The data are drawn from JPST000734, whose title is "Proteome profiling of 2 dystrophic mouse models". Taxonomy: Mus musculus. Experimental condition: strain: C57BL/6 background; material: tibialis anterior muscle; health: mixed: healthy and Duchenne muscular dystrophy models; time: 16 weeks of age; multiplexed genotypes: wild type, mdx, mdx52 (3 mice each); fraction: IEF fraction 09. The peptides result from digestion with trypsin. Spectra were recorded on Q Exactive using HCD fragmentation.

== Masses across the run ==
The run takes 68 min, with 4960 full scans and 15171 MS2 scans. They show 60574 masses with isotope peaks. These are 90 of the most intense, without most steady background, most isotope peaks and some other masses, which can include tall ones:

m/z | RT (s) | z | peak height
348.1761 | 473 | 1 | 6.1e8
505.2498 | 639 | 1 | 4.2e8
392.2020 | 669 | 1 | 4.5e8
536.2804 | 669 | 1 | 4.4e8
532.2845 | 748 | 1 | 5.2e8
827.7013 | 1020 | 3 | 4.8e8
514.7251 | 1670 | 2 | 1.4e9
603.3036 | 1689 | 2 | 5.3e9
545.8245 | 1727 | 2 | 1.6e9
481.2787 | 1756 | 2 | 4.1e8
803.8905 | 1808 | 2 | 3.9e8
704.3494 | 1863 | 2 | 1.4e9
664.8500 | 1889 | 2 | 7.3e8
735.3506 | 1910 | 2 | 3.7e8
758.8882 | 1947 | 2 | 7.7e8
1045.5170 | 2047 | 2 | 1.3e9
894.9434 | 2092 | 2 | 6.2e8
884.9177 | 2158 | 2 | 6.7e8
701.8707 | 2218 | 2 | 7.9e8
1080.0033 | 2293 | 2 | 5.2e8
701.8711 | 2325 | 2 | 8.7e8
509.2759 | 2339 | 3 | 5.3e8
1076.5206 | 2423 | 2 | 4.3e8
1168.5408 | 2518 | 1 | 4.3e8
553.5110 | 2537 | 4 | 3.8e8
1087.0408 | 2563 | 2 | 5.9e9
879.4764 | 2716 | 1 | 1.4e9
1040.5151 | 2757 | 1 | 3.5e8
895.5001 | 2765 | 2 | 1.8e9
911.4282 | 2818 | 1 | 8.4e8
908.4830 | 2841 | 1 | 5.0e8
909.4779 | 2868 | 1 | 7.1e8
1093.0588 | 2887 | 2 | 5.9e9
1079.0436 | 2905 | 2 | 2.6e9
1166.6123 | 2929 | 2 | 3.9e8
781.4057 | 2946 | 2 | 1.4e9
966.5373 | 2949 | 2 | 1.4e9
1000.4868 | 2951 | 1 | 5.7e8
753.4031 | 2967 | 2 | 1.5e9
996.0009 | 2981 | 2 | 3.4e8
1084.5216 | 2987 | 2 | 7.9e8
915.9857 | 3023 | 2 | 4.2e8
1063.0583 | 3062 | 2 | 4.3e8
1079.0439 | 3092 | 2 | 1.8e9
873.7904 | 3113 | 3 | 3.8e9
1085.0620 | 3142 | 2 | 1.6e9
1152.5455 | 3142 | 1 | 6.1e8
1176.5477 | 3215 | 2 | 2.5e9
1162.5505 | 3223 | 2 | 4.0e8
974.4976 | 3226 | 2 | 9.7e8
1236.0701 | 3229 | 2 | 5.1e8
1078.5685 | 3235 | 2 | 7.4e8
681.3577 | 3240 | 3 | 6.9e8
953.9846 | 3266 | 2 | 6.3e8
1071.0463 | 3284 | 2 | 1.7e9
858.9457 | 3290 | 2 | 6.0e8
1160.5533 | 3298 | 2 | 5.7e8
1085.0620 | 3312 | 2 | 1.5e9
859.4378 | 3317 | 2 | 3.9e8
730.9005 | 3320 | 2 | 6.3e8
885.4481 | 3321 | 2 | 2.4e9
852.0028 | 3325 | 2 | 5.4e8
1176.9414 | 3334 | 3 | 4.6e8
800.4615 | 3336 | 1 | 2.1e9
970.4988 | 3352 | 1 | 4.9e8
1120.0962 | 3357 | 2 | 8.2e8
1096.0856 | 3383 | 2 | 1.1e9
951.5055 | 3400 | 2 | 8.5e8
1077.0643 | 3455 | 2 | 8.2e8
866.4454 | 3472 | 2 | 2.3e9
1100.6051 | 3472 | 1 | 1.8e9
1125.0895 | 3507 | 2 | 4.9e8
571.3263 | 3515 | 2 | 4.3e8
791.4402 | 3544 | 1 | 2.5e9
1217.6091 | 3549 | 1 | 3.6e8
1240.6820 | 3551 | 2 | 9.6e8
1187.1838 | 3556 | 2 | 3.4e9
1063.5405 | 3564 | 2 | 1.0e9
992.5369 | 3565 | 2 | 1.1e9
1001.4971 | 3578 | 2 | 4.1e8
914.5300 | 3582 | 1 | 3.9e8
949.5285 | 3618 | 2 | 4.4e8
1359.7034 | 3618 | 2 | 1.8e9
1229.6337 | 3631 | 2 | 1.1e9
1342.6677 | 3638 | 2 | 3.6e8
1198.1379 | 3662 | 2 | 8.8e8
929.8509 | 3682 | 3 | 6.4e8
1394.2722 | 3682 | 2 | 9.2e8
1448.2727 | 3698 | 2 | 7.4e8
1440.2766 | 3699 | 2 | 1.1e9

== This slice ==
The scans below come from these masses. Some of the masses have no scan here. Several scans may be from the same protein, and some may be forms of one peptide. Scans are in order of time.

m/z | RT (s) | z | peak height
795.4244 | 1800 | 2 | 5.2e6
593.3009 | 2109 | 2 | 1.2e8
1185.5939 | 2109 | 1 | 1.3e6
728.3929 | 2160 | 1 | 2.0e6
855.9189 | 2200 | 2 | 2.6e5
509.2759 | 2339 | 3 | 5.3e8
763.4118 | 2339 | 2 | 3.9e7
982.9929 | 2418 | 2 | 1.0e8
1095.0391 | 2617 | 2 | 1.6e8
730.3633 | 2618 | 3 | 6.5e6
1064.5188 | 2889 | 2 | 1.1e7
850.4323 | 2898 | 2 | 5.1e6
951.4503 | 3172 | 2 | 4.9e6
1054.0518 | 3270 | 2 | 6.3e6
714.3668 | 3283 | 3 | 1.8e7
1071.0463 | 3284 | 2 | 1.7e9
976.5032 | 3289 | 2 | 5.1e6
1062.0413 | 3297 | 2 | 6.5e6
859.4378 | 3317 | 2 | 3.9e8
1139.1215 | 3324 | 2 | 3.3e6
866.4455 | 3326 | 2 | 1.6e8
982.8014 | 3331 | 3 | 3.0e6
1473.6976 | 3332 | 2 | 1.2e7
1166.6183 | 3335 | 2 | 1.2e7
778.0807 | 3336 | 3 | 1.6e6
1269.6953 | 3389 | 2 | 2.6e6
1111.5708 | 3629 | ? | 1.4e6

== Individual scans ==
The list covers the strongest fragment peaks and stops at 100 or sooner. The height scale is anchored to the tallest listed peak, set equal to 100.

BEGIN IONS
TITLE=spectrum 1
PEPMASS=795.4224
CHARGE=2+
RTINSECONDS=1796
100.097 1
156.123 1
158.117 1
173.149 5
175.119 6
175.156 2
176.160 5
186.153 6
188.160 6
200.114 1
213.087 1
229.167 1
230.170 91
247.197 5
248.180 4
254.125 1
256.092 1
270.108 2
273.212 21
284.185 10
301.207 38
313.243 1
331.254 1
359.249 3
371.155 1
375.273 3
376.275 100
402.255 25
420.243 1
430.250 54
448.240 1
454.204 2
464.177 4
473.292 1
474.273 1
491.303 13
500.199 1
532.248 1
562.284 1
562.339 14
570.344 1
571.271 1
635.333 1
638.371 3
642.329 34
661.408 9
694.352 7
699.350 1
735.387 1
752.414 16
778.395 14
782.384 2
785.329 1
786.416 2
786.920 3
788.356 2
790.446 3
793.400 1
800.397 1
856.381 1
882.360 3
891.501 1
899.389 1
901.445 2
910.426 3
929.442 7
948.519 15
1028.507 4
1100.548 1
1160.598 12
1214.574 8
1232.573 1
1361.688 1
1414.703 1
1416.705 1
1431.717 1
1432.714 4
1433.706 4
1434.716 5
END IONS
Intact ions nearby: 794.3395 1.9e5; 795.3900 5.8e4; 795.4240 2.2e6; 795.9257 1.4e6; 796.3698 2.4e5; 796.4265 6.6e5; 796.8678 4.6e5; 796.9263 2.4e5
Ion assignments:
m/z 213.087: int(PD)
m/z 230.170: intact tag
m/z 270.108: int(PDG)
m/z 273.212: a1
m/z 301.207: b1
m/z 359.249: y1-NH3
m/z 371.155: int(PDGT)
m/z 376.275: y1
m/z 402.255: a2
m/z 430.250: b2
m/z 473.292: y2-H2O
m/z 474.273: y2-NH3
m/z 491.303: y2
m/z 500.199: int(PDGTE)
m/z 562.339: y3
m/z 642.329: b4
m/z 661.408: y4
m/z 699.350: b5
m/z 782.384: b6-H2O
m/z 786.416: prec-H2O 2+
m/z 786.920: prec-H2O 2+ iso1
m/z 790.446: y5
m/z 800.397: b6
m/z 891.501: y6
m/z 901.445: a7
m/z 929.442: b7
m/z 948.519: y7
m/z 1028.507: b8
m/z 1160.598: y9
m/z 1214.574: b10
Sequence: [TMT6plex]-AEPDGTEVADK[TMT6plex]
ID confidence: 0.99
Lower-ranked matches: none
Source protein: Myosin-4 (Myh4, Q5SX39) (or a close relative)

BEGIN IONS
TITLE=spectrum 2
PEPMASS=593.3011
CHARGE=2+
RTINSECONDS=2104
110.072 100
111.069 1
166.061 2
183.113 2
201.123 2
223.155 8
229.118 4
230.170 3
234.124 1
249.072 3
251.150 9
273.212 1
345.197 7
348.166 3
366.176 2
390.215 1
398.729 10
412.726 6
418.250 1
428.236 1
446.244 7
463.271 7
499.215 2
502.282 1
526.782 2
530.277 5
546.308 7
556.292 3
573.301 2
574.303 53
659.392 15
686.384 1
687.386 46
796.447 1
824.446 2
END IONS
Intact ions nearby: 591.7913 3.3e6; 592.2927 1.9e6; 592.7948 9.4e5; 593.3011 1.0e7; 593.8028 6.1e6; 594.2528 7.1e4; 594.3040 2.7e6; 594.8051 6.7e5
Ion assignments:
m/z 110.072: imm H
m/z 201.123: int(LD-CO)
m/z 223.155: int(LH-CO)
m/z 229.118: int(LD)
m/z 230.170: intact tag
m/z 249.072: y2
m/z 251.150: int(LH)
m/z 345.197: b1
m/z 366.176: int(HLD)
m/z 412.726: b5 2+
m/z 418.250: a2
m/z 428.236: b2-H2O
m/z 446.244: b2
m/z 499.215: y4
m/z 526.782: b7 2+
m/z 546.308: a3
m/z 556.292: b3-H2O
m/z 574.303: b3
m/z 659.392: a4
m/z 687.386: b4
m/z 796.447: a5
m/z 824.446: b5
Sequence: [TMT6plex]-DTQLHLDD
ID confidence: 0.99
Lower-ranked matches: none
Source protein: Myosin-4 (Myh4, Q5SX39) (or a close relative)

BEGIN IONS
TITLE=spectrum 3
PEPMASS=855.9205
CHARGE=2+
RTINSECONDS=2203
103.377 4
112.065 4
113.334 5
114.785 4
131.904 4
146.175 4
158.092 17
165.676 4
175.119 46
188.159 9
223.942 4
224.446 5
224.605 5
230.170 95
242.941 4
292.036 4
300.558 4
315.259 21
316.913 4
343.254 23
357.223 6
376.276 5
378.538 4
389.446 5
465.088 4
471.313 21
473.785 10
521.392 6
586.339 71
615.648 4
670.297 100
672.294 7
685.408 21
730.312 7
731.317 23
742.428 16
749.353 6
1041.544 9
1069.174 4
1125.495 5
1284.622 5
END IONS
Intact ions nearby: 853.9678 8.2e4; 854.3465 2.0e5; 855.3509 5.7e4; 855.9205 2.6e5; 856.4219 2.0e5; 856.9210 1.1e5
Ion assignments:
m/z 158.092: y1-NH3
m/z 175.119: y1
m/z 230.170: intact tag
m/z 315.259: a1
m/z 343.254: b1
m/z 471.313: b2
m/z 586.339: b3
m/z 670.297: y5
m/z 685.408: b4
m/z 742.428: b5
m/z 1041.544: b8
m/z 1125.495: y10
Sequence: [TMT6plex]-IQDVGPSDC[Carbamidomethyl]ATYR
ID confidence: 0.99
Lower-ranked matches: none
Source protein: Isoform 3 of Titin (Ttn, A2ASS6-3) (or a close relative)

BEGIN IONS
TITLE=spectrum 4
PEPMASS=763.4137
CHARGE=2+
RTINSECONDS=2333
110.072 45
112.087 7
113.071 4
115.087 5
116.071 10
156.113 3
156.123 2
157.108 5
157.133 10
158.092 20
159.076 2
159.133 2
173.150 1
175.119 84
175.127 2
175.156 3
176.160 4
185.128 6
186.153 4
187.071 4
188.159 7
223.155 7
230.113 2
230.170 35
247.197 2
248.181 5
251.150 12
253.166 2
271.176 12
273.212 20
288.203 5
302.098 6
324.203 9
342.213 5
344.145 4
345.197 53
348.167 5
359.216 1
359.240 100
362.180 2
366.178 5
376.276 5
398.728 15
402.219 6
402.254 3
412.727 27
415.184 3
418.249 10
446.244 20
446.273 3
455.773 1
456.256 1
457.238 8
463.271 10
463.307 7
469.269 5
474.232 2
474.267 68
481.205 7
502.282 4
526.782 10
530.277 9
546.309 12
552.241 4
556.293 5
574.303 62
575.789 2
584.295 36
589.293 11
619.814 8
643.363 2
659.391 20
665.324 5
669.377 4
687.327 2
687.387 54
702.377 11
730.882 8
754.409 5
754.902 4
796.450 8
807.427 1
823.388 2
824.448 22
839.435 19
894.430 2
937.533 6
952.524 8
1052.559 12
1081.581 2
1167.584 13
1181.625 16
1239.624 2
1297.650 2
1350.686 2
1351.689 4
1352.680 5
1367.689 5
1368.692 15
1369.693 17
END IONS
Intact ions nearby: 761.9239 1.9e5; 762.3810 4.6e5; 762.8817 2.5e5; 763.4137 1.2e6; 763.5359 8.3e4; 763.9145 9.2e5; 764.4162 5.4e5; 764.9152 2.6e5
Against scan 2, the neutral mass is about 340.23 Da heavier. Recurring here: that scan's b1, b2, b3, b4, b5, b5 2+ and b7 2+. Shifted by that mass: scan 2's y2 to 589.293 (y5 here), y4 to 839.435 (y7 here).
Ion assignments:
m/z 110.072: imm H
m/z 112.087: imm R-NH3
m/z 157.108: y1-H2O
m/z 157.133: int(AL-CO)
m/z 158.092: y1-NH3
m/z 159.076: int(DA-CO)
m/z 175.119: y1
m/z 185.128: int(AL)
m/z 187.071: int(DA)
m/z 223.155: int(LH-CO)
m/z 230.113: int(TQ)
m/z 230.170: intact tag
m/z 251.150: int(LH)
m/z 271.176: y2-NH3
m/z 288.203: y2
m/z 302.098: int(DDA)
m/z 342.213: y3-NH3
m/z 344.145: int(LDD)
m/z 345.197: b1
m/z 359.240: y3
m/z 366.178: int(HLD)
m/z 412.727: b5 2+
m/z 415.184: int(LDDA)
m/z 418.249: a2
m/z 446.244: b2
m/z 456.256: y4-H2O
m/z 457.238: y4-NH3
m/z 469.269: b6 2+
m/z 474.267: y4
m/z 481.205: int(HLDD)
m/z 526.782: b7 2+
m/z 546.309: a3
m/z 556.293: b3-H2O
m/z 574.303: b3
m/z 584.295: b8 2+
m/z 589.293: y5
m/z 619.814: b9 2+
m/z 659.391: a4
m/z 669.377: b4-H2O
m/z 687.387: b4
m/z 702.377: y6
m/z 754.409: prec-H2O 2+
m/z 754.902: prec-NH3 2+
m/z 796.450: a5
m/z 807.427: b5-NH3
m/z 824.448: b5
m/z 839.435: y7
m/z 937.533: b6
m/z 952.524: y8
m/z 1052.559: b7
m/z 1167.584: b8
m/z 1181.625: y10
Sequence: [TMT6plex]-DTQLHLDDALR
ID confidence: 0.99
Lower-ranked matches: none
Source protein: Myosin-4 (Myh4, Q5SX39) (or a close relative)

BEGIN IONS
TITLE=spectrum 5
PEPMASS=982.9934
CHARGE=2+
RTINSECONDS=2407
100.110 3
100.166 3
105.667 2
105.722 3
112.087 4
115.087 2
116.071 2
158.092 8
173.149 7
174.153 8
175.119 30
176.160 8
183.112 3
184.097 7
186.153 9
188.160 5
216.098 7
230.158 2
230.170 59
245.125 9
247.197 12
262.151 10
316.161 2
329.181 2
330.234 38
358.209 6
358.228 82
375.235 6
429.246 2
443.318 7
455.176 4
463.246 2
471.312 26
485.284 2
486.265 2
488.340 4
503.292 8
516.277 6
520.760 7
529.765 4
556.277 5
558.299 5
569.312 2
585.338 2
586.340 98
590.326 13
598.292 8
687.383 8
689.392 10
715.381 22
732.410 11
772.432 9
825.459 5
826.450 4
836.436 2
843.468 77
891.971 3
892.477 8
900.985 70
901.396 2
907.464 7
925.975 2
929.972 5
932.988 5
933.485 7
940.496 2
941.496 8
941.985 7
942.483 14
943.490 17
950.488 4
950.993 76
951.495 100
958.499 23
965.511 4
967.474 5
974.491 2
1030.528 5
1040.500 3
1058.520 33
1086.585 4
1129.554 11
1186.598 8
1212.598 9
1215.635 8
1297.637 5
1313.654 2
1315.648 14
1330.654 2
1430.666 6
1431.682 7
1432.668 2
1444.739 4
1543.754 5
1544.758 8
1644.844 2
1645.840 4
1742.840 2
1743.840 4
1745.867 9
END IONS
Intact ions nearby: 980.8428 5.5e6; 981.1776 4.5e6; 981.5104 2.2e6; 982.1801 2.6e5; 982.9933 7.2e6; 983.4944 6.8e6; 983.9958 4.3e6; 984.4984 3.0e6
Ion assignments:
m/z 112.087: imm R-NH3
m/z 158.092: y1-NH3
m/z 175.119: y1
m/z 230.170: intact tag
m/z 245.125: y2-NH3
m/z 262.151: y2
m/z 329.181: int(SQL)
m/z 330.234: a1
m/z 358.209: y3-NH3
m/z 358.228: b1
m/z 375.235: y3
m/z 443.318: a2
m/z 471.312: b2
m/z 485.284: y4-H2O
m/z 486.265: y4-NH3
m/z 503.292: y4
m/z 556.277: b7-H2O 2+
m/z 569.312: b3-NH3
m/z 586.340: b3
m/z 590.326: y5
m/z 687.383: a4
m/z 689.392: y6
m/z 715.381: b4
m/z 772.432: y7-CH4SO
m/z 836.436: y7
m/z 843.468: y8-CH4SO
m/z 907.464: y8
m/z 943.490: b5
m/z 950.993: prec-CH4SO 2+
m/z 951.495: prec-CH4SO 2+ iso1
m/z 958.499: y9-CH4SO
m/z 1030.528: a6
m/z 1040.500: b6-H2O
m/z 1058.520: b6
m/z 1129.554: b7
m/z 1186.598: y10-CH4SO
m/z 1212.598: b8-CH4SO
m/z 1315.648: y11-CH4SO
m/z 1430.666: y12-CH4SO
m/z 1543.754: y13-CH4SO
m/z 1544.758: y13-CH4SO iso1
Sequence: [TMT6plex]-QLDEK[Succinyl]DAM[Oxidation]VSQLSR
ID confidence: 0.90
Lower-ranked matches: none
Source protein: Myosin-4 (Myh4, Q5SX39)

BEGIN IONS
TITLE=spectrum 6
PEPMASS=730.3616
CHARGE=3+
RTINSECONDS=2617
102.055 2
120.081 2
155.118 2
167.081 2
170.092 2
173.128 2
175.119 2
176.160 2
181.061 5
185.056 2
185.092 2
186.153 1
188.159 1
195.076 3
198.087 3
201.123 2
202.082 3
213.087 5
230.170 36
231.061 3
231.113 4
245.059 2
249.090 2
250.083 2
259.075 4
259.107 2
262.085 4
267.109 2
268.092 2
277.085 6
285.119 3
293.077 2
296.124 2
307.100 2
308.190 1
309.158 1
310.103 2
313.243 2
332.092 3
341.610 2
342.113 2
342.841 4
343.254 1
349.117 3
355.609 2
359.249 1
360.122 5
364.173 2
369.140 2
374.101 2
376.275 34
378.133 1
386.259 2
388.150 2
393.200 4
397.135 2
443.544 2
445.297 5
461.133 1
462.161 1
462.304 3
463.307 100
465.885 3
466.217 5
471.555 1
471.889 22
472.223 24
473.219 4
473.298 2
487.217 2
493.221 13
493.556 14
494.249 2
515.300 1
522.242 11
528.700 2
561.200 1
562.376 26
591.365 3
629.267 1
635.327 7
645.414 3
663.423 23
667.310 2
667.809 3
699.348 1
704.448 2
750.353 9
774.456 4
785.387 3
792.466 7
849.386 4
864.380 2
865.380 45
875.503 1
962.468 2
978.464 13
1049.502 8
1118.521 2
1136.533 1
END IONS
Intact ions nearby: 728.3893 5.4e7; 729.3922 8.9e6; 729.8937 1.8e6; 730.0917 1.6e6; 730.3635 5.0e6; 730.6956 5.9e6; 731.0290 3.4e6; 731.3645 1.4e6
Ion assignments:
m/z 102.055: imm E
m/z 173.128: int(TV-CO)
m/z 201.123: int(TV)
m/z 202.082: int(SN)
m/z 230.170: intact tag
m/z 231.061: int(DD)
m/z 249.090: int(M[Oxidation]E-CO)
m/z 259.075: int(M[Oxidation]E-H2O)
m/z 262.085: int(NM[Oxidation])
m/z 277.085: int(M[Oxidation]E)
m/z 349.117: int(SNM[Oxidation])
m/z 359.249: y1-NH3
m/z 360.122: int(M[Oxidation]ET-H2O)
m/z 376.275: y1
m/z 378.133: int(M[Oxidation]ET)
m/z 393.200: b1
m/z 445.297: y2-H2O
m/z 463.307: y2
m/z 494.249: a2
m/z 522.242: b2
m/z 562.376: y3
m/z 635.327: b3
m/z 645.414: y4-H2O
m/z 663.423: y4
m/z 750.353: b4
m/z 774.456: y5-H2O
m/z 792.466: y5
m/z 865.380: b5
m/z 875.503: y6-CH4SO
m/z 978.464: b6
m/z 1049.502: b7
m/z 1118.521: b8-H2O
m/z 1136.533: b8
Sequence: [TMT6plex]-M[Dioxidation]EIDDLASNM[Oxidation]ETVSK[TMT6plex]
ID confidence: 0.90
Lower-ranked matches: none
Source protein: Myosin-4 (Myh4, Q5SX39)

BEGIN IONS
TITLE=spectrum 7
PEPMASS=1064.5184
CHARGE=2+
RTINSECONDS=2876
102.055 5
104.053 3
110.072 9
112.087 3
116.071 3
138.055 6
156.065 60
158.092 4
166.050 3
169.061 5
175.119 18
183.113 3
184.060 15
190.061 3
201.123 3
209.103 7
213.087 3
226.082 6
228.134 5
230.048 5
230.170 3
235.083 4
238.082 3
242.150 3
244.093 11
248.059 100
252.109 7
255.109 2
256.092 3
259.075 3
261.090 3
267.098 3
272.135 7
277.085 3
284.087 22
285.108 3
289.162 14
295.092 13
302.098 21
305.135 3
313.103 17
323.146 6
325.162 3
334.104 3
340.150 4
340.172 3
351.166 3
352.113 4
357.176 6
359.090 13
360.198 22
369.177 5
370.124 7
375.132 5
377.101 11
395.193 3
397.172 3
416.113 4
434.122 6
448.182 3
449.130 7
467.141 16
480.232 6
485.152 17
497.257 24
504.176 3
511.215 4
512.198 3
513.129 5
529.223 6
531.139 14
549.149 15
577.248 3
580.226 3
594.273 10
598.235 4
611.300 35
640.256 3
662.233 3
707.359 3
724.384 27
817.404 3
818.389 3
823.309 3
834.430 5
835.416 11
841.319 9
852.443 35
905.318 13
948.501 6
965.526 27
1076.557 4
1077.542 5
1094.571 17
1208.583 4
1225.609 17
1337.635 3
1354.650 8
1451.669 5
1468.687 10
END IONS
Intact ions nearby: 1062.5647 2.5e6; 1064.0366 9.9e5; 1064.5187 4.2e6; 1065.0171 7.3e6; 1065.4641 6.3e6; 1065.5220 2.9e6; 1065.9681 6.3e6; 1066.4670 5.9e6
Ion assignments:
m/z 102.055: imm E
m/z 104.053: imm M
m/z 110.072: imm H
m/z 112.087: imm R-NH3
m/z 158.092: y1-NH3
m/z 175.119: y1
m/z 230.170: intact tag
m/z 272.135: y2-NH3
m/z 289.162: y2
m/z 323.146: int(NHA)
m/z 357.176: int(LNE)
m/z 360.198: y3
m/z 480.232: y4-NH3
m/z 497.257: y4
m/z 594.273: y5-NH3
m/z 611.300: y5
m/z 707.359: y6-NH3
m/z 724.384: y6
m/z 835.416: y7-NH3
m/z 852.443: y7
m/z 948.501: y8-NH3
m/z 965.526: y8
m/z 1076.557: y9-H2O
m/z 1077.542: y9-NH3
m/z 1094.571: y9
Sequence: [TMT6plex]-EGDLNEM[Oxidation]EIQLNHANR
ID confidence: 0.99
Lower-ranked matches: none
Source protein: Myosin-4 (Myh4, Q5SX39) (or a close relative)

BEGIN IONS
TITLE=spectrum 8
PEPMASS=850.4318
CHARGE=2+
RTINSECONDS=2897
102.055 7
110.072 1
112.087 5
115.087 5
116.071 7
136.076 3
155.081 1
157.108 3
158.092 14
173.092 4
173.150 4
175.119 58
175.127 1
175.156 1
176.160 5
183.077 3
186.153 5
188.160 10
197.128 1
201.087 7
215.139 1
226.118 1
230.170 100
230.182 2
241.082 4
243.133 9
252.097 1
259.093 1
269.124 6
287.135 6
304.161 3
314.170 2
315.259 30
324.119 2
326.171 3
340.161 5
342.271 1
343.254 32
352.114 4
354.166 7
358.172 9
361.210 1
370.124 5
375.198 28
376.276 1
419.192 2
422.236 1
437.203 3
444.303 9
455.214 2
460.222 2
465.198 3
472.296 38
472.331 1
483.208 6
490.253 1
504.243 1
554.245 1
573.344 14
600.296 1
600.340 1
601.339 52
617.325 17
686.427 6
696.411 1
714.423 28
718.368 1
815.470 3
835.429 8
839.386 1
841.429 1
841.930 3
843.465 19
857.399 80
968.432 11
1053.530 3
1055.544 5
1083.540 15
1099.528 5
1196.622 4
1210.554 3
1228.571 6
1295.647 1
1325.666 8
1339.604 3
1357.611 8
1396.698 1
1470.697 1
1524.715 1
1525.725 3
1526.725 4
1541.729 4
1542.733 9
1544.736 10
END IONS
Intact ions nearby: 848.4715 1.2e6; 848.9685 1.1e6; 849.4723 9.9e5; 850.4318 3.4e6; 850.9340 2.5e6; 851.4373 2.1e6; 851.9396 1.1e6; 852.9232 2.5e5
Ion assignments:
m/z 102.055: imm E
m/z 112.087: imm R-NH3
m/z 157.108: y1-H2O
m/z 158.092: y1-NH3
m/z 173.092: int(EA-CO)
m/z 175.119: y1
m/z 183.077: int(EA-H2O)
m/z 201.087: int(EA)
m/z 215.139: int(EL-CO)
m/z 230.170: intact tag
m/z 241.082: int(EE[Dehydrated])
m/z 243.133: int(EL)
m/z 259.093: int(EE)
m/z 287.135: y2-NH3
m/z 304.161: y2
m/z 314.170: int(IEA)
m/z 315.259: a1
m/z 343.254: b1
m/z 352.114: int(EE[Dehydrated]E-H2O)
m/z 354.166: int(LEE[Dehydrated])
m/z 358.172: y3-NH3
m/z 370.124: int(EE[Dehydrated]E)
m/z 375.198: y3
m/z 444.303: a2
m/z 472.296: b2
m/z 483.208: int(ELEE[Dehydrated])
m/z 504.243: y4
m/z 573.344: a3
m/z 600.296: y5-NH3
m/z 601.339: b3
m/z 617.325: y5
m/z 686.427: a4
m/z 696.411: b4-H2O
m/z 714.423: b4
m/z 815.470: a5
m/z 839.386: y7-H2O
m/z 841.429: prec-H2O 2+
m/z 843.465: b5
m/z 857.399: y7
m/z 968.432: y8-H2O
m/z 1055.544: a7
m/z 1083.540: b7
m/z 1099.528: y9
m/z 1196.622: b8
m/z 1210.554: y10-H2O
m/z 1228.571: y10
m/z 1325.666: b9
m/z 1339.604: y11-H2O
m/z 1357.611: y11
m/z 1396.698: b10
Sequence: [TMT6plex]-IEELEE[Dehydrated]EIEAER
ID confidence: 0.30
Lower-ranked matches: [TMT6plex]-IEELEE[Dehydrated]ELEAER (prob. 0.30); [TMT6plex]-IEELEEE[Dehydrated]IEAER (prob. 0.30)
Source protein: Myosin-4 (Myh4, Q5SX39) (or a close relative)

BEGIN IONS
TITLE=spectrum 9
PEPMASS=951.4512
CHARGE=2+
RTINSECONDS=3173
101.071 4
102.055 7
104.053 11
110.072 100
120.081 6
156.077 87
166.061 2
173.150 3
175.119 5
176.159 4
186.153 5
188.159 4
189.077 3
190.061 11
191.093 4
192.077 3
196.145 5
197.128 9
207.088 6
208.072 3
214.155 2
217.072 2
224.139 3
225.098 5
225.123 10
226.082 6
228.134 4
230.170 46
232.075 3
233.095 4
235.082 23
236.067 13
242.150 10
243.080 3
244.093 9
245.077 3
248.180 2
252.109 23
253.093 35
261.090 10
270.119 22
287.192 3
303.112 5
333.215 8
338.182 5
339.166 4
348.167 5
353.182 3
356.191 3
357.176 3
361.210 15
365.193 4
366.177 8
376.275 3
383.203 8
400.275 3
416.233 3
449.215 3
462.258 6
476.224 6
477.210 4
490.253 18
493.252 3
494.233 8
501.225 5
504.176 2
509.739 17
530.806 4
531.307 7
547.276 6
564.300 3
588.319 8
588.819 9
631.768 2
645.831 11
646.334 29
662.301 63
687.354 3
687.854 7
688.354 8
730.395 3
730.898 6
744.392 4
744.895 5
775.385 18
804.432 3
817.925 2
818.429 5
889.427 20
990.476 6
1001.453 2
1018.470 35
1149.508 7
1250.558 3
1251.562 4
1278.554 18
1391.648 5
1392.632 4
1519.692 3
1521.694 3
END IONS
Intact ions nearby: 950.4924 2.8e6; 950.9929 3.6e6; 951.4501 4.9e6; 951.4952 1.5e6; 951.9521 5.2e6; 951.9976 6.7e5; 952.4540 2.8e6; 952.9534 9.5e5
Ion assignments:
m/z 101.071: imm Q
m/z 102.055: imm E
m/z 104.053: imm M
m/z 110.072: imm H
m/z 156.077: y1
m/z 214.155: int(IQ-CO)
m/z 226.082: int(NE-H2O)
m/z 228.134: int(LN)
m/z 230.170: intact tag
m/z 233.095: int(EM-CO)
m/z 242.150: int(IQ)
m/z 243.080: int(EM-H2O)
m/z 244.093: int(NE)
m/z 252.109: y2-H2O
m/z 253.093: y2-NH3
m/z 261.090: int(EM)
m/z 270.119: y2
m/z 333.215: a1
m/z 339.166: int(LNE-H2O)
m/z 356.191: int(QLN)
m/z 357.176: int(LNE)
m/z 361.210: b1
m/z 365.193: y3-H2O
m/z 366.177: y3-NH3
m/z 383.203: y3
m/z 462.258: a2
m/z 490.253: b2
m/z 493.252: y4-H2O
m/z 494.233: y4-NH3
m/z 504.176: int(NEME)
m/z 547.276: b3
m/z 662.301: b4
m/z 775.385: b5
m/z 889.427: b6
m/z 990.476: a7
m/z 1001.453: b7-NH3
m/z 1018.470: b7
m/z 1149.508: b8
m/z 1250.558: a9
m/z 1251.562: a9 iso1
m/z 1278.554: b9
m/z 1391.648: b10
m/z 1519.692: b11
Sequence: [TMT6plex]-MEGDLNEMEIQLNH
ID confidence: 0.99
Lower-ranked matches: none
Source protein: Myosin-4 (Myh4, Q5SX39) (or a close relative)

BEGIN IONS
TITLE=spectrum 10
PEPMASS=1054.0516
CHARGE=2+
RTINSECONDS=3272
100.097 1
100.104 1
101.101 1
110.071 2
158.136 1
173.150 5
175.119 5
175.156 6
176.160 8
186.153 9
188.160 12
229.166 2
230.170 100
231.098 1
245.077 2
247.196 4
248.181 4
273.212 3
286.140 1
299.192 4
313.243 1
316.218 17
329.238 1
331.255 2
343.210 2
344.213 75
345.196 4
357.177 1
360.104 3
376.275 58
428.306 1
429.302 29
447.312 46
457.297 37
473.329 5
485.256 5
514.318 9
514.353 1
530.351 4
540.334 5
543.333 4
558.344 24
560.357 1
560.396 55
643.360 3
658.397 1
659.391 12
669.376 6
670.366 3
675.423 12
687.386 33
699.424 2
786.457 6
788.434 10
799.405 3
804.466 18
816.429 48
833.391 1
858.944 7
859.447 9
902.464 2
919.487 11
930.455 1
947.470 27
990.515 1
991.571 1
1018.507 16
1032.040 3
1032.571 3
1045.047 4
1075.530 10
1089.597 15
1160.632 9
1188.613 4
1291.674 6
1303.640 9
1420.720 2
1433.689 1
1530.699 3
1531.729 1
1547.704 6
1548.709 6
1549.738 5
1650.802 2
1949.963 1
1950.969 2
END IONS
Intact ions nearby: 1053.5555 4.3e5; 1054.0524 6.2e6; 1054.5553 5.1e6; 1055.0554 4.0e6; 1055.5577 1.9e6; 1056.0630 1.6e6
Ion assignments:
m/z 230.170: intact tag
m/z 231.098: int(TE)
m/z 245.077: int(DE)
m/z 286.140: int(GLD)
m/z 316.218: a1
m/z 344.213: b1
m/z 357.177: int(AGLD)
m/z 360.104: int(DEN[Deamidated])
m/z 376.275: y1
m/z 429.302: a2
m/z 447.312: y2
m/z 457.297: b2
m/z 530.351: a3
m/z 540.334: b3-H2O
m/z 558.344: b3
m/z 560.396: y3
m/z 658.397: y4-NH3
m/z 659.391: a4
m/z 669.376: b4-H2O
m/z 670.366: b4-NH3
m/z 675.423: y4
m/z 687.386: b4
m/z 786.457: y5-H2O
m/z 788.434: a5
m/z 799.405: b5-NH3
m/z 804.466: y5
m/z 816.429: b5
m/z 902.464: y6-NH3
m/z 919.487: y6
m/z 947.470: b6
m/z 990.515: a7
m/z 1018.507: b7
m/z 1032.571: y7
m/z 1045.047: prec-H2O 2+
m/z 1075.530: b8
m/z 1089.597: y8
m/z 1160.632: y9
m/z 1188.613: b9
m/z 1291.674: y10
m/z 1303.640: b10
m/z 1420.720: y11
m/z 1547.704: b12
m/z 1548.709: b12 iso1
m/z 1650.802: y13
Sequence: [TMT6plex]-NLTEEMAGLDEN[Deamidated]IAK[TMT6plex]
ID confidence: 0.99
Lower-ranked matches: none
Source protein: Myosin-4 (Myh4, Q5SX39) (or a close relative)

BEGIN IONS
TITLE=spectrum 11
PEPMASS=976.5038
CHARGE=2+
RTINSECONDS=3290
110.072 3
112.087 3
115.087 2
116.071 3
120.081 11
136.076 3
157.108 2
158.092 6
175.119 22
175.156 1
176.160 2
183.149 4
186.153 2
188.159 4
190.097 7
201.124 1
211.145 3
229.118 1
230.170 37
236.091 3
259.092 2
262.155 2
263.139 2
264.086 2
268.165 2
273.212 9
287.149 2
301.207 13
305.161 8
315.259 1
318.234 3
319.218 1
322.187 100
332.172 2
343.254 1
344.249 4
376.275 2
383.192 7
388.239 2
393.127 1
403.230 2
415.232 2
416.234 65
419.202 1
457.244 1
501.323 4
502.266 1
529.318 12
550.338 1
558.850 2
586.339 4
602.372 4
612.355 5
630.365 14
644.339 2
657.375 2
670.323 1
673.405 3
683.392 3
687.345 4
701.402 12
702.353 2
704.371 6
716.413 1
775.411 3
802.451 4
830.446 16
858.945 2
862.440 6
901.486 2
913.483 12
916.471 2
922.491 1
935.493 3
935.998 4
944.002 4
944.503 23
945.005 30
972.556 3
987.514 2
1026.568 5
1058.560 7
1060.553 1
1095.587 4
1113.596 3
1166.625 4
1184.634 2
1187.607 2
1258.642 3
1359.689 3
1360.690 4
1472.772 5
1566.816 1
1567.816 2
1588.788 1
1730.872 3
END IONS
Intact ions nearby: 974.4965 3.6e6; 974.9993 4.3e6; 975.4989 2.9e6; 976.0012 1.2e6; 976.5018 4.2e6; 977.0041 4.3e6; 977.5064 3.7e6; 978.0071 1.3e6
Ion assignments:
m/z 112.087: imm R-NH3
m/z 120.081: imm F
m/z 157.108: y1-H2O
m/z 158.092: y1-NH3
m/z 175.119: y1
m/z 183.149: int(PL-CO)
m/z 201.124: int(IS)
m/z 211.145: int(PL)
m/z 229.118: int(DL)
m/z 230.170: intact tag
m/z 268.165: int(PLG)
m/z 273.212: a1
m/z 301.207: b1
m/z 305.161: y2-NH3
m/z 322.187: y2
m/z 383.192: int(PLGD)
m/z 388.239: a2
m/z 416.234: b2
m/z 419.202: y3-H2O
m/z 501.323: a3
m/z 529.318: b3
m/z 602.372: a4
m/z 612.355: b4-H2O
m/z 630.365: b4
m/z 673.405: a5
m/z 683.392: b5-H2O
m/z 687.345: y6-NH3
m/z 701.402: b5
m/z 704.371: y6
m/z 775.411: y7
m/z 802.451: a6
m/z 830.446: b6
m/z 862.440: y8
m/z 913.483: b7-CH4SO
m/z 944.503: prec-CH4SO 2+
m/z 945.005: prec-CH4SO 2+ iso1
m/z 1026.568: b8-CH4SO
m/z 1058.560: y10-CH4SO
m/z 1113.596: b9-CH4SO
m/z 1184.634: b10-CH4SO
m/z 1187.607: y11-CH4SO
m/z 1258.642: y12-CH4SO
m/z 1359.689: y13-CH4SO
m/z 1360.690: y13-CH4SO iso1
m/z 1472.772: y14-CH4SO
m/z 1566.816: b14-CH4SO
m/z 1567.816: b14-CH4SO iso1
Sequence: [TMT6plex]-ADLTAEM[Oxidation]ISAPLGDFR
ID confidence: 0.99
Lower-ranked matches: none
Source protein: Cdc42 effector protein 4 (Cdc42ep4, Q9JM96)

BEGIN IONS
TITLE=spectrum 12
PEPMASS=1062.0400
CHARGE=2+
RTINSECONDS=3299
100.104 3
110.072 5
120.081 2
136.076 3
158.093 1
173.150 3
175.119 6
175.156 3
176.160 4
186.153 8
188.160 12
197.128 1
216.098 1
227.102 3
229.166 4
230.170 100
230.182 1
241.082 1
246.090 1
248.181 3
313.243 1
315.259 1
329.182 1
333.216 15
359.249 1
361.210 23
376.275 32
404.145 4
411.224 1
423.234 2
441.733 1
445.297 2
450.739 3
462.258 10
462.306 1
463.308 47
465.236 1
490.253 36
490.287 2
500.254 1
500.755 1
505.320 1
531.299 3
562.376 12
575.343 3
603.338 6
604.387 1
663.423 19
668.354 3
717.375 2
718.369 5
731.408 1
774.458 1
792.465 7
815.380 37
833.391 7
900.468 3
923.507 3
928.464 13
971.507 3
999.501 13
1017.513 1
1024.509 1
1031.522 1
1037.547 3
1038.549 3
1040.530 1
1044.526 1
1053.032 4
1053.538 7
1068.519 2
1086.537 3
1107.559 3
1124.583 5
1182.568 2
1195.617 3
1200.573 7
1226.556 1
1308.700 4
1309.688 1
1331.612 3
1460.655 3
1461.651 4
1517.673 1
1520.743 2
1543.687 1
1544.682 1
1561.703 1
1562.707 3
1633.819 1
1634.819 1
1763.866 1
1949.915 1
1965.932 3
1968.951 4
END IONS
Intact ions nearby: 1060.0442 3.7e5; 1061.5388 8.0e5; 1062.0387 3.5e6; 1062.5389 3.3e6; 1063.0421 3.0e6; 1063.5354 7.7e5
Relative to scan 6, this peptide measures about 66.00 Da lighter. Recurring here: that scan's y1, y2, y3, y4 and y5.
Ion assignments:
m/z 230.170: intact tag
m/z 246.090: int(NM)
m/z 333.216: a1
m/z 359.249: y1-NH3
m/z 361.210: b1
m/z 376.275: y1
m/z 445.297: y2-H2O
m/z 462.258: a2
m/z 463.308: y2
m/z 490.253: b2
m/z 562.376: y3
m/z 575.343: a3
m/z 603.338: b3
m/z 663.423: y4
m/z 718.369: b4
m/z 774.458: y5-H2O
m/z 792.465: y5
m/z 815.380: b5
m/z 900.468: a6
m/z 923.507: y6
m/z 928.464: b6
m/z 971.507: a7
m/z 999.501: b7
m/z 1037.547: y7
m/z 1038.549: y7 iso1
m/z 1053.032: prec-H2O 2+
m/z 1053.538: prec-H2O 2+ iso1
m/z 1068.519: b8-H2O
m/z 1086.537: b8
m/z 1107.559: y8-NH3
m/z 1124.583: y8
m/z 1182.568: b9-H2O
m/z 1195.617: y9
m/z 1200.573: b9
m/z 1308.700: y10
m/z 1331.612: b10
m/z 1460.655: b11
m/z 1461.651: b11 iso1
m/z 1520.743: y12
m/z 1543.687: b12-H2O
m/z 1544.682: b12-NH3
m/z 1561.703: b12
m/z 1633.819: y13
m/z 1634.819: y13 iso1
Sequence: [TMT6plex]-MEIDD[Dehydrated]LASNMETVSK[TMT6plex]
ID confidence: 0.85
Lower-ranked matches: none
Source protein: Myosin-4 (Myh4, Q5SX39)

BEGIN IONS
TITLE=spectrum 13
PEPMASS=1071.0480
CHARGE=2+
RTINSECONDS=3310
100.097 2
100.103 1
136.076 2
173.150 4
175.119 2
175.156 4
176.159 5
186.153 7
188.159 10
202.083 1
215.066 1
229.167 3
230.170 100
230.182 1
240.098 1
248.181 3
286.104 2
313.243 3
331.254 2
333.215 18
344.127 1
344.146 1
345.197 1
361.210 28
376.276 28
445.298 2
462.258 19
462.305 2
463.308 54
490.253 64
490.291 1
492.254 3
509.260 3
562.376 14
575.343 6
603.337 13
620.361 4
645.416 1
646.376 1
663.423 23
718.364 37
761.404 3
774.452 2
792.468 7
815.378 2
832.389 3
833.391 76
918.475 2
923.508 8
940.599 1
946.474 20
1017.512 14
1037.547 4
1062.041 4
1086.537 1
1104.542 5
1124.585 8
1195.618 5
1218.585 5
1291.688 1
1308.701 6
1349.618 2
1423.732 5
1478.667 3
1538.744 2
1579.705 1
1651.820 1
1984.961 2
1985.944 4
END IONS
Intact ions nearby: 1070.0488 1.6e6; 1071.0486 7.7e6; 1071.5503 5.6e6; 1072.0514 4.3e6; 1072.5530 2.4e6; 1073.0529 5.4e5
Compared with scan 12, this peptide measures about 18.02 Da heavier. Shared peaks include scan 12's y3, y4, y5, y6, y7, y8, y9 and y10. Moved by the same mass: that scan's b5 to 833.391, b6 to 946.474, b7 to 1017.512, b8 to 1104.542, b9 to 1218.585.
Ion assignments:
m/z 202.083: int(SN)
m/z 230.170: intact tag
m/z 333.215: a1
m/z 344.146: int(IDD)
m/z 361.210: b1
m/z 376.276: y1
m/z 445.298: y2-H2O
m/z 462.258: a2
m/z 463.308: y2
m/z 490.253: b2
m/z 562.376: y3
m/z 575.343: a3
m/z 603.337: b3
m/z 645.416: y4-H2O
m/z 663.423: y4
m/z 718.364: b4
m/z 774.452: y5-H2O
m/z 792.468: y5
m/z 815.378: b5-H2O
m/z 833.391: b5
m/z 918.475: a6
m/z 923.508: y6
m/z 946.474: b6
m/z 1017.512: b7
m/z 1037.547: y7
m/z 1062.041: prec-H2O 2+
m/z 1086.537: b8-H2O
m/z 1104.542: b8
m/z 1124.585: y8
m/z 1195.618: y9
m/z 1218.585: b9
m/z 1291.688: y10-NH3
m/z 1308.701: y10
m/z 1349.618: b10
m/z 1423.732: y11
m/z 1478.667: b11
m/z 1538.744: y12
m/z 1579.705: b12
Sequence: [TMT6plex]-MEIDDLASNMETVSK[TMT6plex]
ID confidence: 0.99
Lower-ranked matches: none
Source protein: Myosin-4 (Myh4, Q5SX39)

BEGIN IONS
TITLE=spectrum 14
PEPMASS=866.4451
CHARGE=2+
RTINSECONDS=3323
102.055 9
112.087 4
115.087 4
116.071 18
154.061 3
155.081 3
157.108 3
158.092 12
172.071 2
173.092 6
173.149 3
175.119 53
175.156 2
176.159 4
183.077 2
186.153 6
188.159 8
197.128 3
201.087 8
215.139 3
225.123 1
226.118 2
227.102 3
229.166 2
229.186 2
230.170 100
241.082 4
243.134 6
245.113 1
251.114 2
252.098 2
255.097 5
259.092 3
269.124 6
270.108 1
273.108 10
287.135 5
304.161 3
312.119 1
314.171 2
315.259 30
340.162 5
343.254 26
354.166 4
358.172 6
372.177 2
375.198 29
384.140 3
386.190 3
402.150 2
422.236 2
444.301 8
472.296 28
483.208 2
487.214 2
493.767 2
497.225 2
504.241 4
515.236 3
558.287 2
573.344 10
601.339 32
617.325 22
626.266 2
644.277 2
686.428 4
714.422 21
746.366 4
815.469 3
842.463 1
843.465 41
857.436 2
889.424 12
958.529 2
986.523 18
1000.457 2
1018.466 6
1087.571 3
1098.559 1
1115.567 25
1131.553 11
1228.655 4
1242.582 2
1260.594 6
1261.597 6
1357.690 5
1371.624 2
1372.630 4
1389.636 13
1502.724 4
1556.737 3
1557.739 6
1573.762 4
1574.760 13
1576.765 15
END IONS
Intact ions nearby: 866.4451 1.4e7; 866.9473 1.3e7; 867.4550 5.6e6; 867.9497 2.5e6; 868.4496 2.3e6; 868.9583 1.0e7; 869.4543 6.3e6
Ion assignments:
m/z 102.055: imm E
m/z 112.087: imm R-NH3
m/z 157.108: y1-H2O
m/z 158.092: y1-NH3
m/z 173.092: int(EA-CO)
m/z 175.119: y1
m/z 183.077: int(EA-H2O)
m/z 201.087: int(EA)
m/z 215.139: int(EL-CO)
m/z 225.123: int(EL-H2O)
m/z 230.170: intact tag
m/z 241.082: int(EE-H2O)
m/z 243.134: int(EL)
m/z 245.113: int(EE[Methyl]-CO)
m/z 255.097: int(EE[Methyl]-H2O)
m/z 259.092: int(EE)
m/z 273.108: int(EE[Methyl])
m/z 287.135: y2-NH3
m/z 304.161: y2
m/z 314.171: int(IEA)
m/z 315.259: a1
m/z 343.254: b1
m/z 354.166: int(EEL-H2O)
m/z 358.172: y3-NH3
m/z 372.177: int(EEL)
m/z 375.198: y3
m/z 384.140: int(EE[Methyl]E-H2O)
m/z 386.190: int(LEE[Methyl])
m/z 402.150: int(EE[Methyl]E)
m/z 444.301: a2
m/z 472.296: b2
m/z 487.214: y4-NH3
m/z 504.241: y4
m/z 515.236: int(ELEE[Methyl])
m/z 573.344: a3
m/z 601.339: b3
m/z 617.325: y5
m/z 686.428: a4
m/z 714.422: b4
m/z 746.366: y6
m/z 815.469: a5
m/z 843.465: b5
m/z 857.436: prec-H2O 2+
m/z 889.424: y7
m/z 958.529: a6
m/z 986.523: b6
m/z 1000.457: y8-H2O
m/z 1018.466: y8
m/z 1087.571: a7
m/z 1115.567: b7
m/z 1131.553: y9
m/z 1228.655: b8
m/z 1242.582: y10-H2O
m/z 1260.594: y10
m/z 1261.597: y10 iso1
m/z 1357.690: b9
m/z 1371.624: y11-H2O
m/z 1389.636: y11
Sequence: [TMT6plex]-IEELEE[Methyl]EIEAER
ID confidence: 0.45
Lower-ranked matches: [TMT6plex]-IEELEE[Methyl]ELEAER (prob. 0.45)
These differ only by I and L, which have the same mass.
Source protein: Myosin-4 (Myh4, Q5SX39) (or a close relative)

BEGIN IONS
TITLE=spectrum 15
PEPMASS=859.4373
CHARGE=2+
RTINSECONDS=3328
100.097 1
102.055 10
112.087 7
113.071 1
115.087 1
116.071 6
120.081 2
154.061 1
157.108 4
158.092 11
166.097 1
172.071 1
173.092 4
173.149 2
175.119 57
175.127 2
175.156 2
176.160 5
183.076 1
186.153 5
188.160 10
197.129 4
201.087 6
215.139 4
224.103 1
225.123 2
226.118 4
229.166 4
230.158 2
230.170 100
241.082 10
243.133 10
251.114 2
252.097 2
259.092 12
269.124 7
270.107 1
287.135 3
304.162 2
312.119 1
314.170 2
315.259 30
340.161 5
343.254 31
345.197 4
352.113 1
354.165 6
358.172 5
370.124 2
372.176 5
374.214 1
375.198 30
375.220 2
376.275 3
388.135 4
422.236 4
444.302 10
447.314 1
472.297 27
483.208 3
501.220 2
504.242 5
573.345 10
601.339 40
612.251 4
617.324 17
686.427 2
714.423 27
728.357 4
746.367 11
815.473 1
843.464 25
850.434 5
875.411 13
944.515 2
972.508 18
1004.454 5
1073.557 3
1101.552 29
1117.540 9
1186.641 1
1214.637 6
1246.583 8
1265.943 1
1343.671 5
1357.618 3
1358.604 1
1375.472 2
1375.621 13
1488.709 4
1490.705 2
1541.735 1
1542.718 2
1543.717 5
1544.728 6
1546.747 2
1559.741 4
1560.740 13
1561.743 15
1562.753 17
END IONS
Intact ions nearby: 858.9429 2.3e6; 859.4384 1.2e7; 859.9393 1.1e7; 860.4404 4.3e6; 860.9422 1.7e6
Ion assignments:
m/z 102.055: imm E
m/z 112.087: imm R-NH3
m/z 157.108: y1-H2O
m/z 158.092: y1-NH3
m/z 173.092: int(EA-CO)
m/z 175.119: y1
m/z 183.076: int(EA-H2O)
m/z 201.087: int(EA)
m/z 215.139: int(EL-CO)
m/z 225.123: int(EL-H2O)
m/z 230.170: intact tag
m/z 241.082: int(EE-H2O)
m/z 243.133: int(EL)
m/z 259.092: int(EE)
m/z 287.135: y2-NH3
m/z 304.162: y2
m/z 314.170: int(IEA)
m/z 315.259: a1
m/z 343.254: b1
m/z 354.165: int(EEL-H2O)
m/z 358.172: y3-NH3
m/z 370.124: int(EEE-H2O)
m/z 372.176: int(EEL)
m/z 375.198: y3
m/z 388.135: int(EEE)
m/z 444.302: a2
m/z 472.297: b2
m/z 501.220: int(EELE)
m/z 504.242: y4
m/z 573.345: a3
m/z 601.339: b3
m/z 617.324: y5
m/z 686.427: a4
m/z 714.423: b4
m/z 728.357: y6-H2O
m/z 746.367: y6
m/z 815.473: a5
m/z 843.464: b5
m/z 850.434: prec-H2O 2+
m/z 875.411: y7
m/z 944.515: a6
m/z 972.508: b6
m/z 1004.454: y8
m/z 1073.557: a7
m/z 1101.552: b7
m/z 1117.540: y9
m/z 1186.641: a8
m/z 1214.637: b8
m/z 1246.583: y10
m/z 1343.671: b9
m/z 1357.618: y11-H2O
m/z 1358.604: y11-NH3
m/z 1375.621: y11
Sequence: [TMT6plex]-IEELEEEIEAER
ID confidence: 0.50
Lower-ranked matches: [TMT6plex]-IEELEEELEAER (prob. 0.50)
These differ only by I and L, which have the same mass.
Source protein: Myosin-4 (Myh4, Q5SX39) (or a close relative)

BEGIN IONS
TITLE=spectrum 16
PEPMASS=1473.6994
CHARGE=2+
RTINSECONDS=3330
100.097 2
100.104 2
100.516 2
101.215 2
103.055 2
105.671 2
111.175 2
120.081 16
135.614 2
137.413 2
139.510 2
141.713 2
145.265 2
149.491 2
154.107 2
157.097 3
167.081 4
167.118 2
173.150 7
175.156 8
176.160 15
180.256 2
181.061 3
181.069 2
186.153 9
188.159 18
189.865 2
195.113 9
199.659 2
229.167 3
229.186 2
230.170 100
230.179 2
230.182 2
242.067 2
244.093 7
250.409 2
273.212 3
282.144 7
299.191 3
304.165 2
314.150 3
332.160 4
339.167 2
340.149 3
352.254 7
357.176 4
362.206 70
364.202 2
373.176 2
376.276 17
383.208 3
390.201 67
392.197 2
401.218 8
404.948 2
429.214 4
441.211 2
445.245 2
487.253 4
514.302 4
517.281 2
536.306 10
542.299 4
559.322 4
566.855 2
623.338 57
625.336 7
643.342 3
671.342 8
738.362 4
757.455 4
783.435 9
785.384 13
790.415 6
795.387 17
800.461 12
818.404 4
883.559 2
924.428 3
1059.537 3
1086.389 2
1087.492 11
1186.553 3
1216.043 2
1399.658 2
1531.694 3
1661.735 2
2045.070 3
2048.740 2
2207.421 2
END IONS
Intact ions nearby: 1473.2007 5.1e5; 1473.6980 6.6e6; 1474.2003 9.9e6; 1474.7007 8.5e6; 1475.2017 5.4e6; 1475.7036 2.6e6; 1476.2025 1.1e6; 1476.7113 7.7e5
Ion assignments:
m/z 120.081: imm F
m/z 167.118: int(PP-CO)
m/z 195.113: int(PP)
m/z 230.170: intact tag
m/z 244.093: int(QD)
m/z 282.144: int(PPS)
m/z 314.150: int(PSF-H2O)
m/z 332.160: int(PSF)
m/z 357.176: int(LQD)
m/z 362.206: a1
m/z 376.276: y1
m/z 390.201: b1
m/z 429.214: int(PPSF)
m/z 445.245: int(PSFL)
m/z 487.253: b2
m/z 536.306: y2
m/z 542.299: int(PPSFL)
m/z 623.338: y3
m/z 643.342: a4
m/z 671.342: b4
m/z 738.362: y4
m/z 790.415: a5
m/z 795.387: y5
m/z 818.404: b5
m/z 924.428: y6
m/z 1087.492: y7
m/z 1186.553: y8
Sequence: [TMT6plex]-C[Carbamidomethyl]PPSFLQDIESQEVYEGDSC[Carbamidomethyl]K[TMT6plex]
ID confidence: 0.99
Lower-ranked matches: none
Source protein: Isoform 3 of Titin (Ttn, A2ASS6-3)

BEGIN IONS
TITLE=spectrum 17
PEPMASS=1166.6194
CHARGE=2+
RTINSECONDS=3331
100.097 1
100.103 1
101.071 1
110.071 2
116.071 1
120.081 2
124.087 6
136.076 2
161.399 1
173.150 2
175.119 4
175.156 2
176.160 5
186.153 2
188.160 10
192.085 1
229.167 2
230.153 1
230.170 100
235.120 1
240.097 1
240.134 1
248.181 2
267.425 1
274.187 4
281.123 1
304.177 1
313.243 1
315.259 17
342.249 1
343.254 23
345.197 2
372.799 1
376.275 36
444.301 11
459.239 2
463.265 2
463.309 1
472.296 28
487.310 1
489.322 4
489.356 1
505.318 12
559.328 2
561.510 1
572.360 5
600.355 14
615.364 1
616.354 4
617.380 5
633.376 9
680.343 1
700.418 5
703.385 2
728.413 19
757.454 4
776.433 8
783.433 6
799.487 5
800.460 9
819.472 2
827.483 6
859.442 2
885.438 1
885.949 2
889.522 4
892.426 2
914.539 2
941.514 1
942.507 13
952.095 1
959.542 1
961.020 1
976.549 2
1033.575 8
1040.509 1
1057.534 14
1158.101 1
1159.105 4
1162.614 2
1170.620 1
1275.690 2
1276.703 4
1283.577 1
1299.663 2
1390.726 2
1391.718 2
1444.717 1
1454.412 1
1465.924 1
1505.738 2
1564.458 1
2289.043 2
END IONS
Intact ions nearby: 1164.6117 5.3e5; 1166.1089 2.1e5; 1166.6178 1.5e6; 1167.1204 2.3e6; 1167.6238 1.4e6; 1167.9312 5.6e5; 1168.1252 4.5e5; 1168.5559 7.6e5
Ion assignments:
m/z 101.071: imm Q
m/z 230.170: intact tag
m/z 315.259: a1
m/z 343.254: b1
m/z 376.275: y1
m/z 444.301: a2
m/z 472.296: b2
m/z 487.310: y2-H2O
m/z 505.318: y2
m/z 572.360: a3
m/z 600.355: b3
m/z 615.364: y3-H2O
m/z 616.354: y3-NH3
m/z 633.376: y3
m/z 700.418: a4
m/z 728.413: b4
m/z 776.433: y4
m/z 799.487: a5
m/z 827.483: b5
m/z 889.522: y5
m/z 942.507: b6
m/z 976.549: y6
m/z 1033.575: y7
m/z 1040.509: b7-NH3
m/z 1057.534: b7
m/z 1158.101: prec-NH3 2+
m/z 1162.614: y8
m/z 1170.620: b8
m/z 1275.690: y9
m/z 1299.663: b9
m/z 1390.726: y10
m/z 1391.718: y10 iso1
m/z 1505.738: y11
Sequence: [TMT6plex]-LEQQVDDLEGSLE[Methyl]QEK[TMT6plex]
ID confidence: 0.90
Lower-ranked matches: none
Source protein: Myosin-4 (Myh4, Q5SX39) (or a close relative)

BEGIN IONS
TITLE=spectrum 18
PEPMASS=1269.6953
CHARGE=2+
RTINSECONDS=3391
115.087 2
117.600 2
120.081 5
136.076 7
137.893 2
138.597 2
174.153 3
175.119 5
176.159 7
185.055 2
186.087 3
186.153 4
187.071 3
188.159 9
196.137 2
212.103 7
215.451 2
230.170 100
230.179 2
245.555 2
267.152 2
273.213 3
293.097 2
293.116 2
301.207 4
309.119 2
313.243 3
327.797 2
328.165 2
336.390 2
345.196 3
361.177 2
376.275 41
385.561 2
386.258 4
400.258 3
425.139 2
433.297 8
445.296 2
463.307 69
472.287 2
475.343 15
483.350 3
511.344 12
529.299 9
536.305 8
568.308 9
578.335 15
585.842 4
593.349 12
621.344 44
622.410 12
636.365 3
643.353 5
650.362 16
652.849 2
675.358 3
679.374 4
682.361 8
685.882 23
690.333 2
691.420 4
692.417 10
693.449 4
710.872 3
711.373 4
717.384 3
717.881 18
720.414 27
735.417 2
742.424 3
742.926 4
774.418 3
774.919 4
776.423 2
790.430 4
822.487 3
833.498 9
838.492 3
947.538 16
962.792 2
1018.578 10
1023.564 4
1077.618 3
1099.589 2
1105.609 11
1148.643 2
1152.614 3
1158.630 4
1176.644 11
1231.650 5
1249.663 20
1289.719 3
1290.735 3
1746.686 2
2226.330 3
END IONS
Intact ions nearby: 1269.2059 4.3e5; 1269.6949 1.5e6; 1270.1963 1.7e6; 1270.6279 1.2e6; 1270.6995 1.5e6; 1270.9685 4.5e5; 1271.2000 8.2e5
Ion assignments:
m/z 120.081: imm F
m/z 136.076: imm Y
m/z 186.087: int(NA)
m/z 187.071: int(EG)
m/z 230.170: intact tag
m/z 376.275: y1
m/z 445.296: y2-H2O
m/z 463.307: y2
m/z 578.335: y3
m/z 593.349: a2
m/z 621.344: b2
m/z 636.365: b9-H2O 2+
m/z 691.420: y4
m/z 692.417: a3
m/z 720.414: b3
m/z 833.498: b4
m/z 838.492: y5
m/z 947.538: b5
m/z 1018.578: b6
m/z 1023.564: y7
m/z 1077.618: a7
m/z 1105.609: b7
m/z 1152.614: y8
m/z 1158.630: b8-H2O
m/z 1176.644: b8
m/z 1231.650: y9-H2O
m/z 1249.663: y9
m/z 1289.719: b9
Sequence: [TMT6plex]-YK[Succinyl]VLNASAIPEGQFIDSK[TMT6plex]
ID confidence: 0.90
Lower-ranked matches: none
Source protein: Myosin-4 (Myh4, Q5SX39) (or a close relative)

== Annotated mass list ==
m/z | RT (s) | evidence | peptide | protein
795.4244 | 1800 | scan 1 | [TMT6plex]-AEPDGTEVADK[TMT6plex] | Myh4 (or a close relative)
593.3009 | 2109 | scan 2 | [TMT6plex]-DTQLHLDD | Myh4 (or a close relative)
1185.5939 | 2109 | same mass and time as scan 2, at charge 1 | [TMT6plex]-DTQLHLDD | Myh4 (or a close relative)
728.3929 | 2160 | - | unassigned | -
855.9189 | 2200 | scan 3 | [TMT6plex]-IQDVGPSDC[Carbamidomethyl]ATYR | Ttn (or a close relative)
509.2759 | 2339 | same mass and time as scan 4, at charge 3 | [TMT6plex]-DTQLHLDDALR | Myh4 (or a close relative)
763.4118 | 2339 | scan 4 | [TMT6plex]-DTQLHLDDALR | Myh4 (or a close relative)
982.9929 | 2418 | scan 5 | [TMT6plex]-QLDEK[Succinyl]DAM[Oxidation]VSQLSR | Myh4
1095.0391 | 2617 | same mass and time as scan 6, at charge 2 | [TMT6plex]-M[Dioxidation]EIDDLASNM[Oxidation]ETVSK[TMT6plex] | Myh4
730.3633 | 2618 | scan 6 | [TMT6plex]-M[Dioxidation]EIDDLASNM[Oxidation]ETVSK[TMT6plex] | Myh4
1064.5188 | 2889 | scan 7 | [TMT6plex]-EGDLNEM[Oxidation]EIQLNHANR | Myh4 (or a close relative)
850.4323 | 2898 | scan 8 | [TMT6plex]-IEELEE[Dehydrated]EIEAER (site uncertain) | Myh4 (or a close relative)
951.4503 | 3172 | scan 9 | [TMT6plex]-MEGDLNEMEIQLNH | Myh4 (or a close relative)
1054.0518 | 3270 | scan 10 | [TMT6plex]-NLTEEMAGLDEN[Deamidated]IAK[TMT6plex] | Myh4 (or a close relative)
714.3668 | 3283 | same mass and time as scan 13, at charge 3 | [TMT6plex]-MEIDDLASNMETVSK[TMT6plex] | Myh4
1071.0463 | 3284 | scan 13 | [TMT6plex]-MEIDDLASNMETVSK[TMT6plex] | Myh4
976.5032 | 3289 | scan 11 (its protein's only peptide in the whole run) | [TMT6plex]-ADLTAEM[Oxidation]ISAPLGDFR | Cdc42ep4 (rests on one peptide)
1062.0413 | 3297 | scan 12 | [TMT6plex]-MEIDD[Dehydrated]LASNMETVSK[TMT6plex] | Myh4
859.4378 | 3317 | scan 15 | [TMT6plex]-IEELEEEIEAER (I or L uncertain) | Myh4 (or a close relative)
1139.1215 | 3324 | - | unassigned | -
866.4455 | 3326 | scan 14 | [TMT6plex]-IEELEE[Methyl]EIEAER (I or L uncertain) | Myh4 (or a close relative)
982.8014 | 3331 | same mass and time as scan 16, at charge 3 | [TMT6plex]-C[Carbamidomethyl]PPSFLQDIESQEVYEGDSC[Carbamidomethyl]K[TMT6plex] | Ttn
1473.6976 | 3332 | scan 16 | [TMT6plex]-C[Carbamidomethyl]PPSFLQDIESQEVYEGDSC[Carbamidomethyl]K[TMT6plex] | Ttn
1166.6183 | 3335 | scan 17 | [TMT6plex]-LEQQVDDLEGSLE[Methyl]QEK[TMT6plex] | Myh4 (or a close relative)
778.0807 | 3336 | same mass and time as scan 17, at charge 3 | [TMT6plex]-LEQQVDDLEGSLE[Methyl]QEK[TMT6plex] | Myh4 (or a close relative)
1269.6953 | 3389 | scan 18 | [TMT6plex]-YK[Succinyl]VLNASAIPEGQFIDSK[TMT6plex] | Myh4 (or a close relative)
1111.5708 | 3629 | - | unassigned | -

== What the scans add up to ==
- Scans 1, 2, 4, 5, 6, 7, 8, 9, 10, 12, 13, 14, 15, 17 and 18: 11 peptides of Myosin-4 (Myh4, Q5SX39). These scans cover residues 376-386, 726-743, 981-995, 1031-1046, 1119-1130, 1230-1244, 1294-1307, 1622-1638 and 1656-1666 of its 1939 residues. 9 of the peptides could also come from a close relative.
- Scans 3 and 16: 2 peptides of Isoform 3 of Titin (Ttn, A2ASS6-3). These scans cover residues 3901-3921 and 5344-5356 of its 5508 residues. 1 of the peptides could also come from a close relative.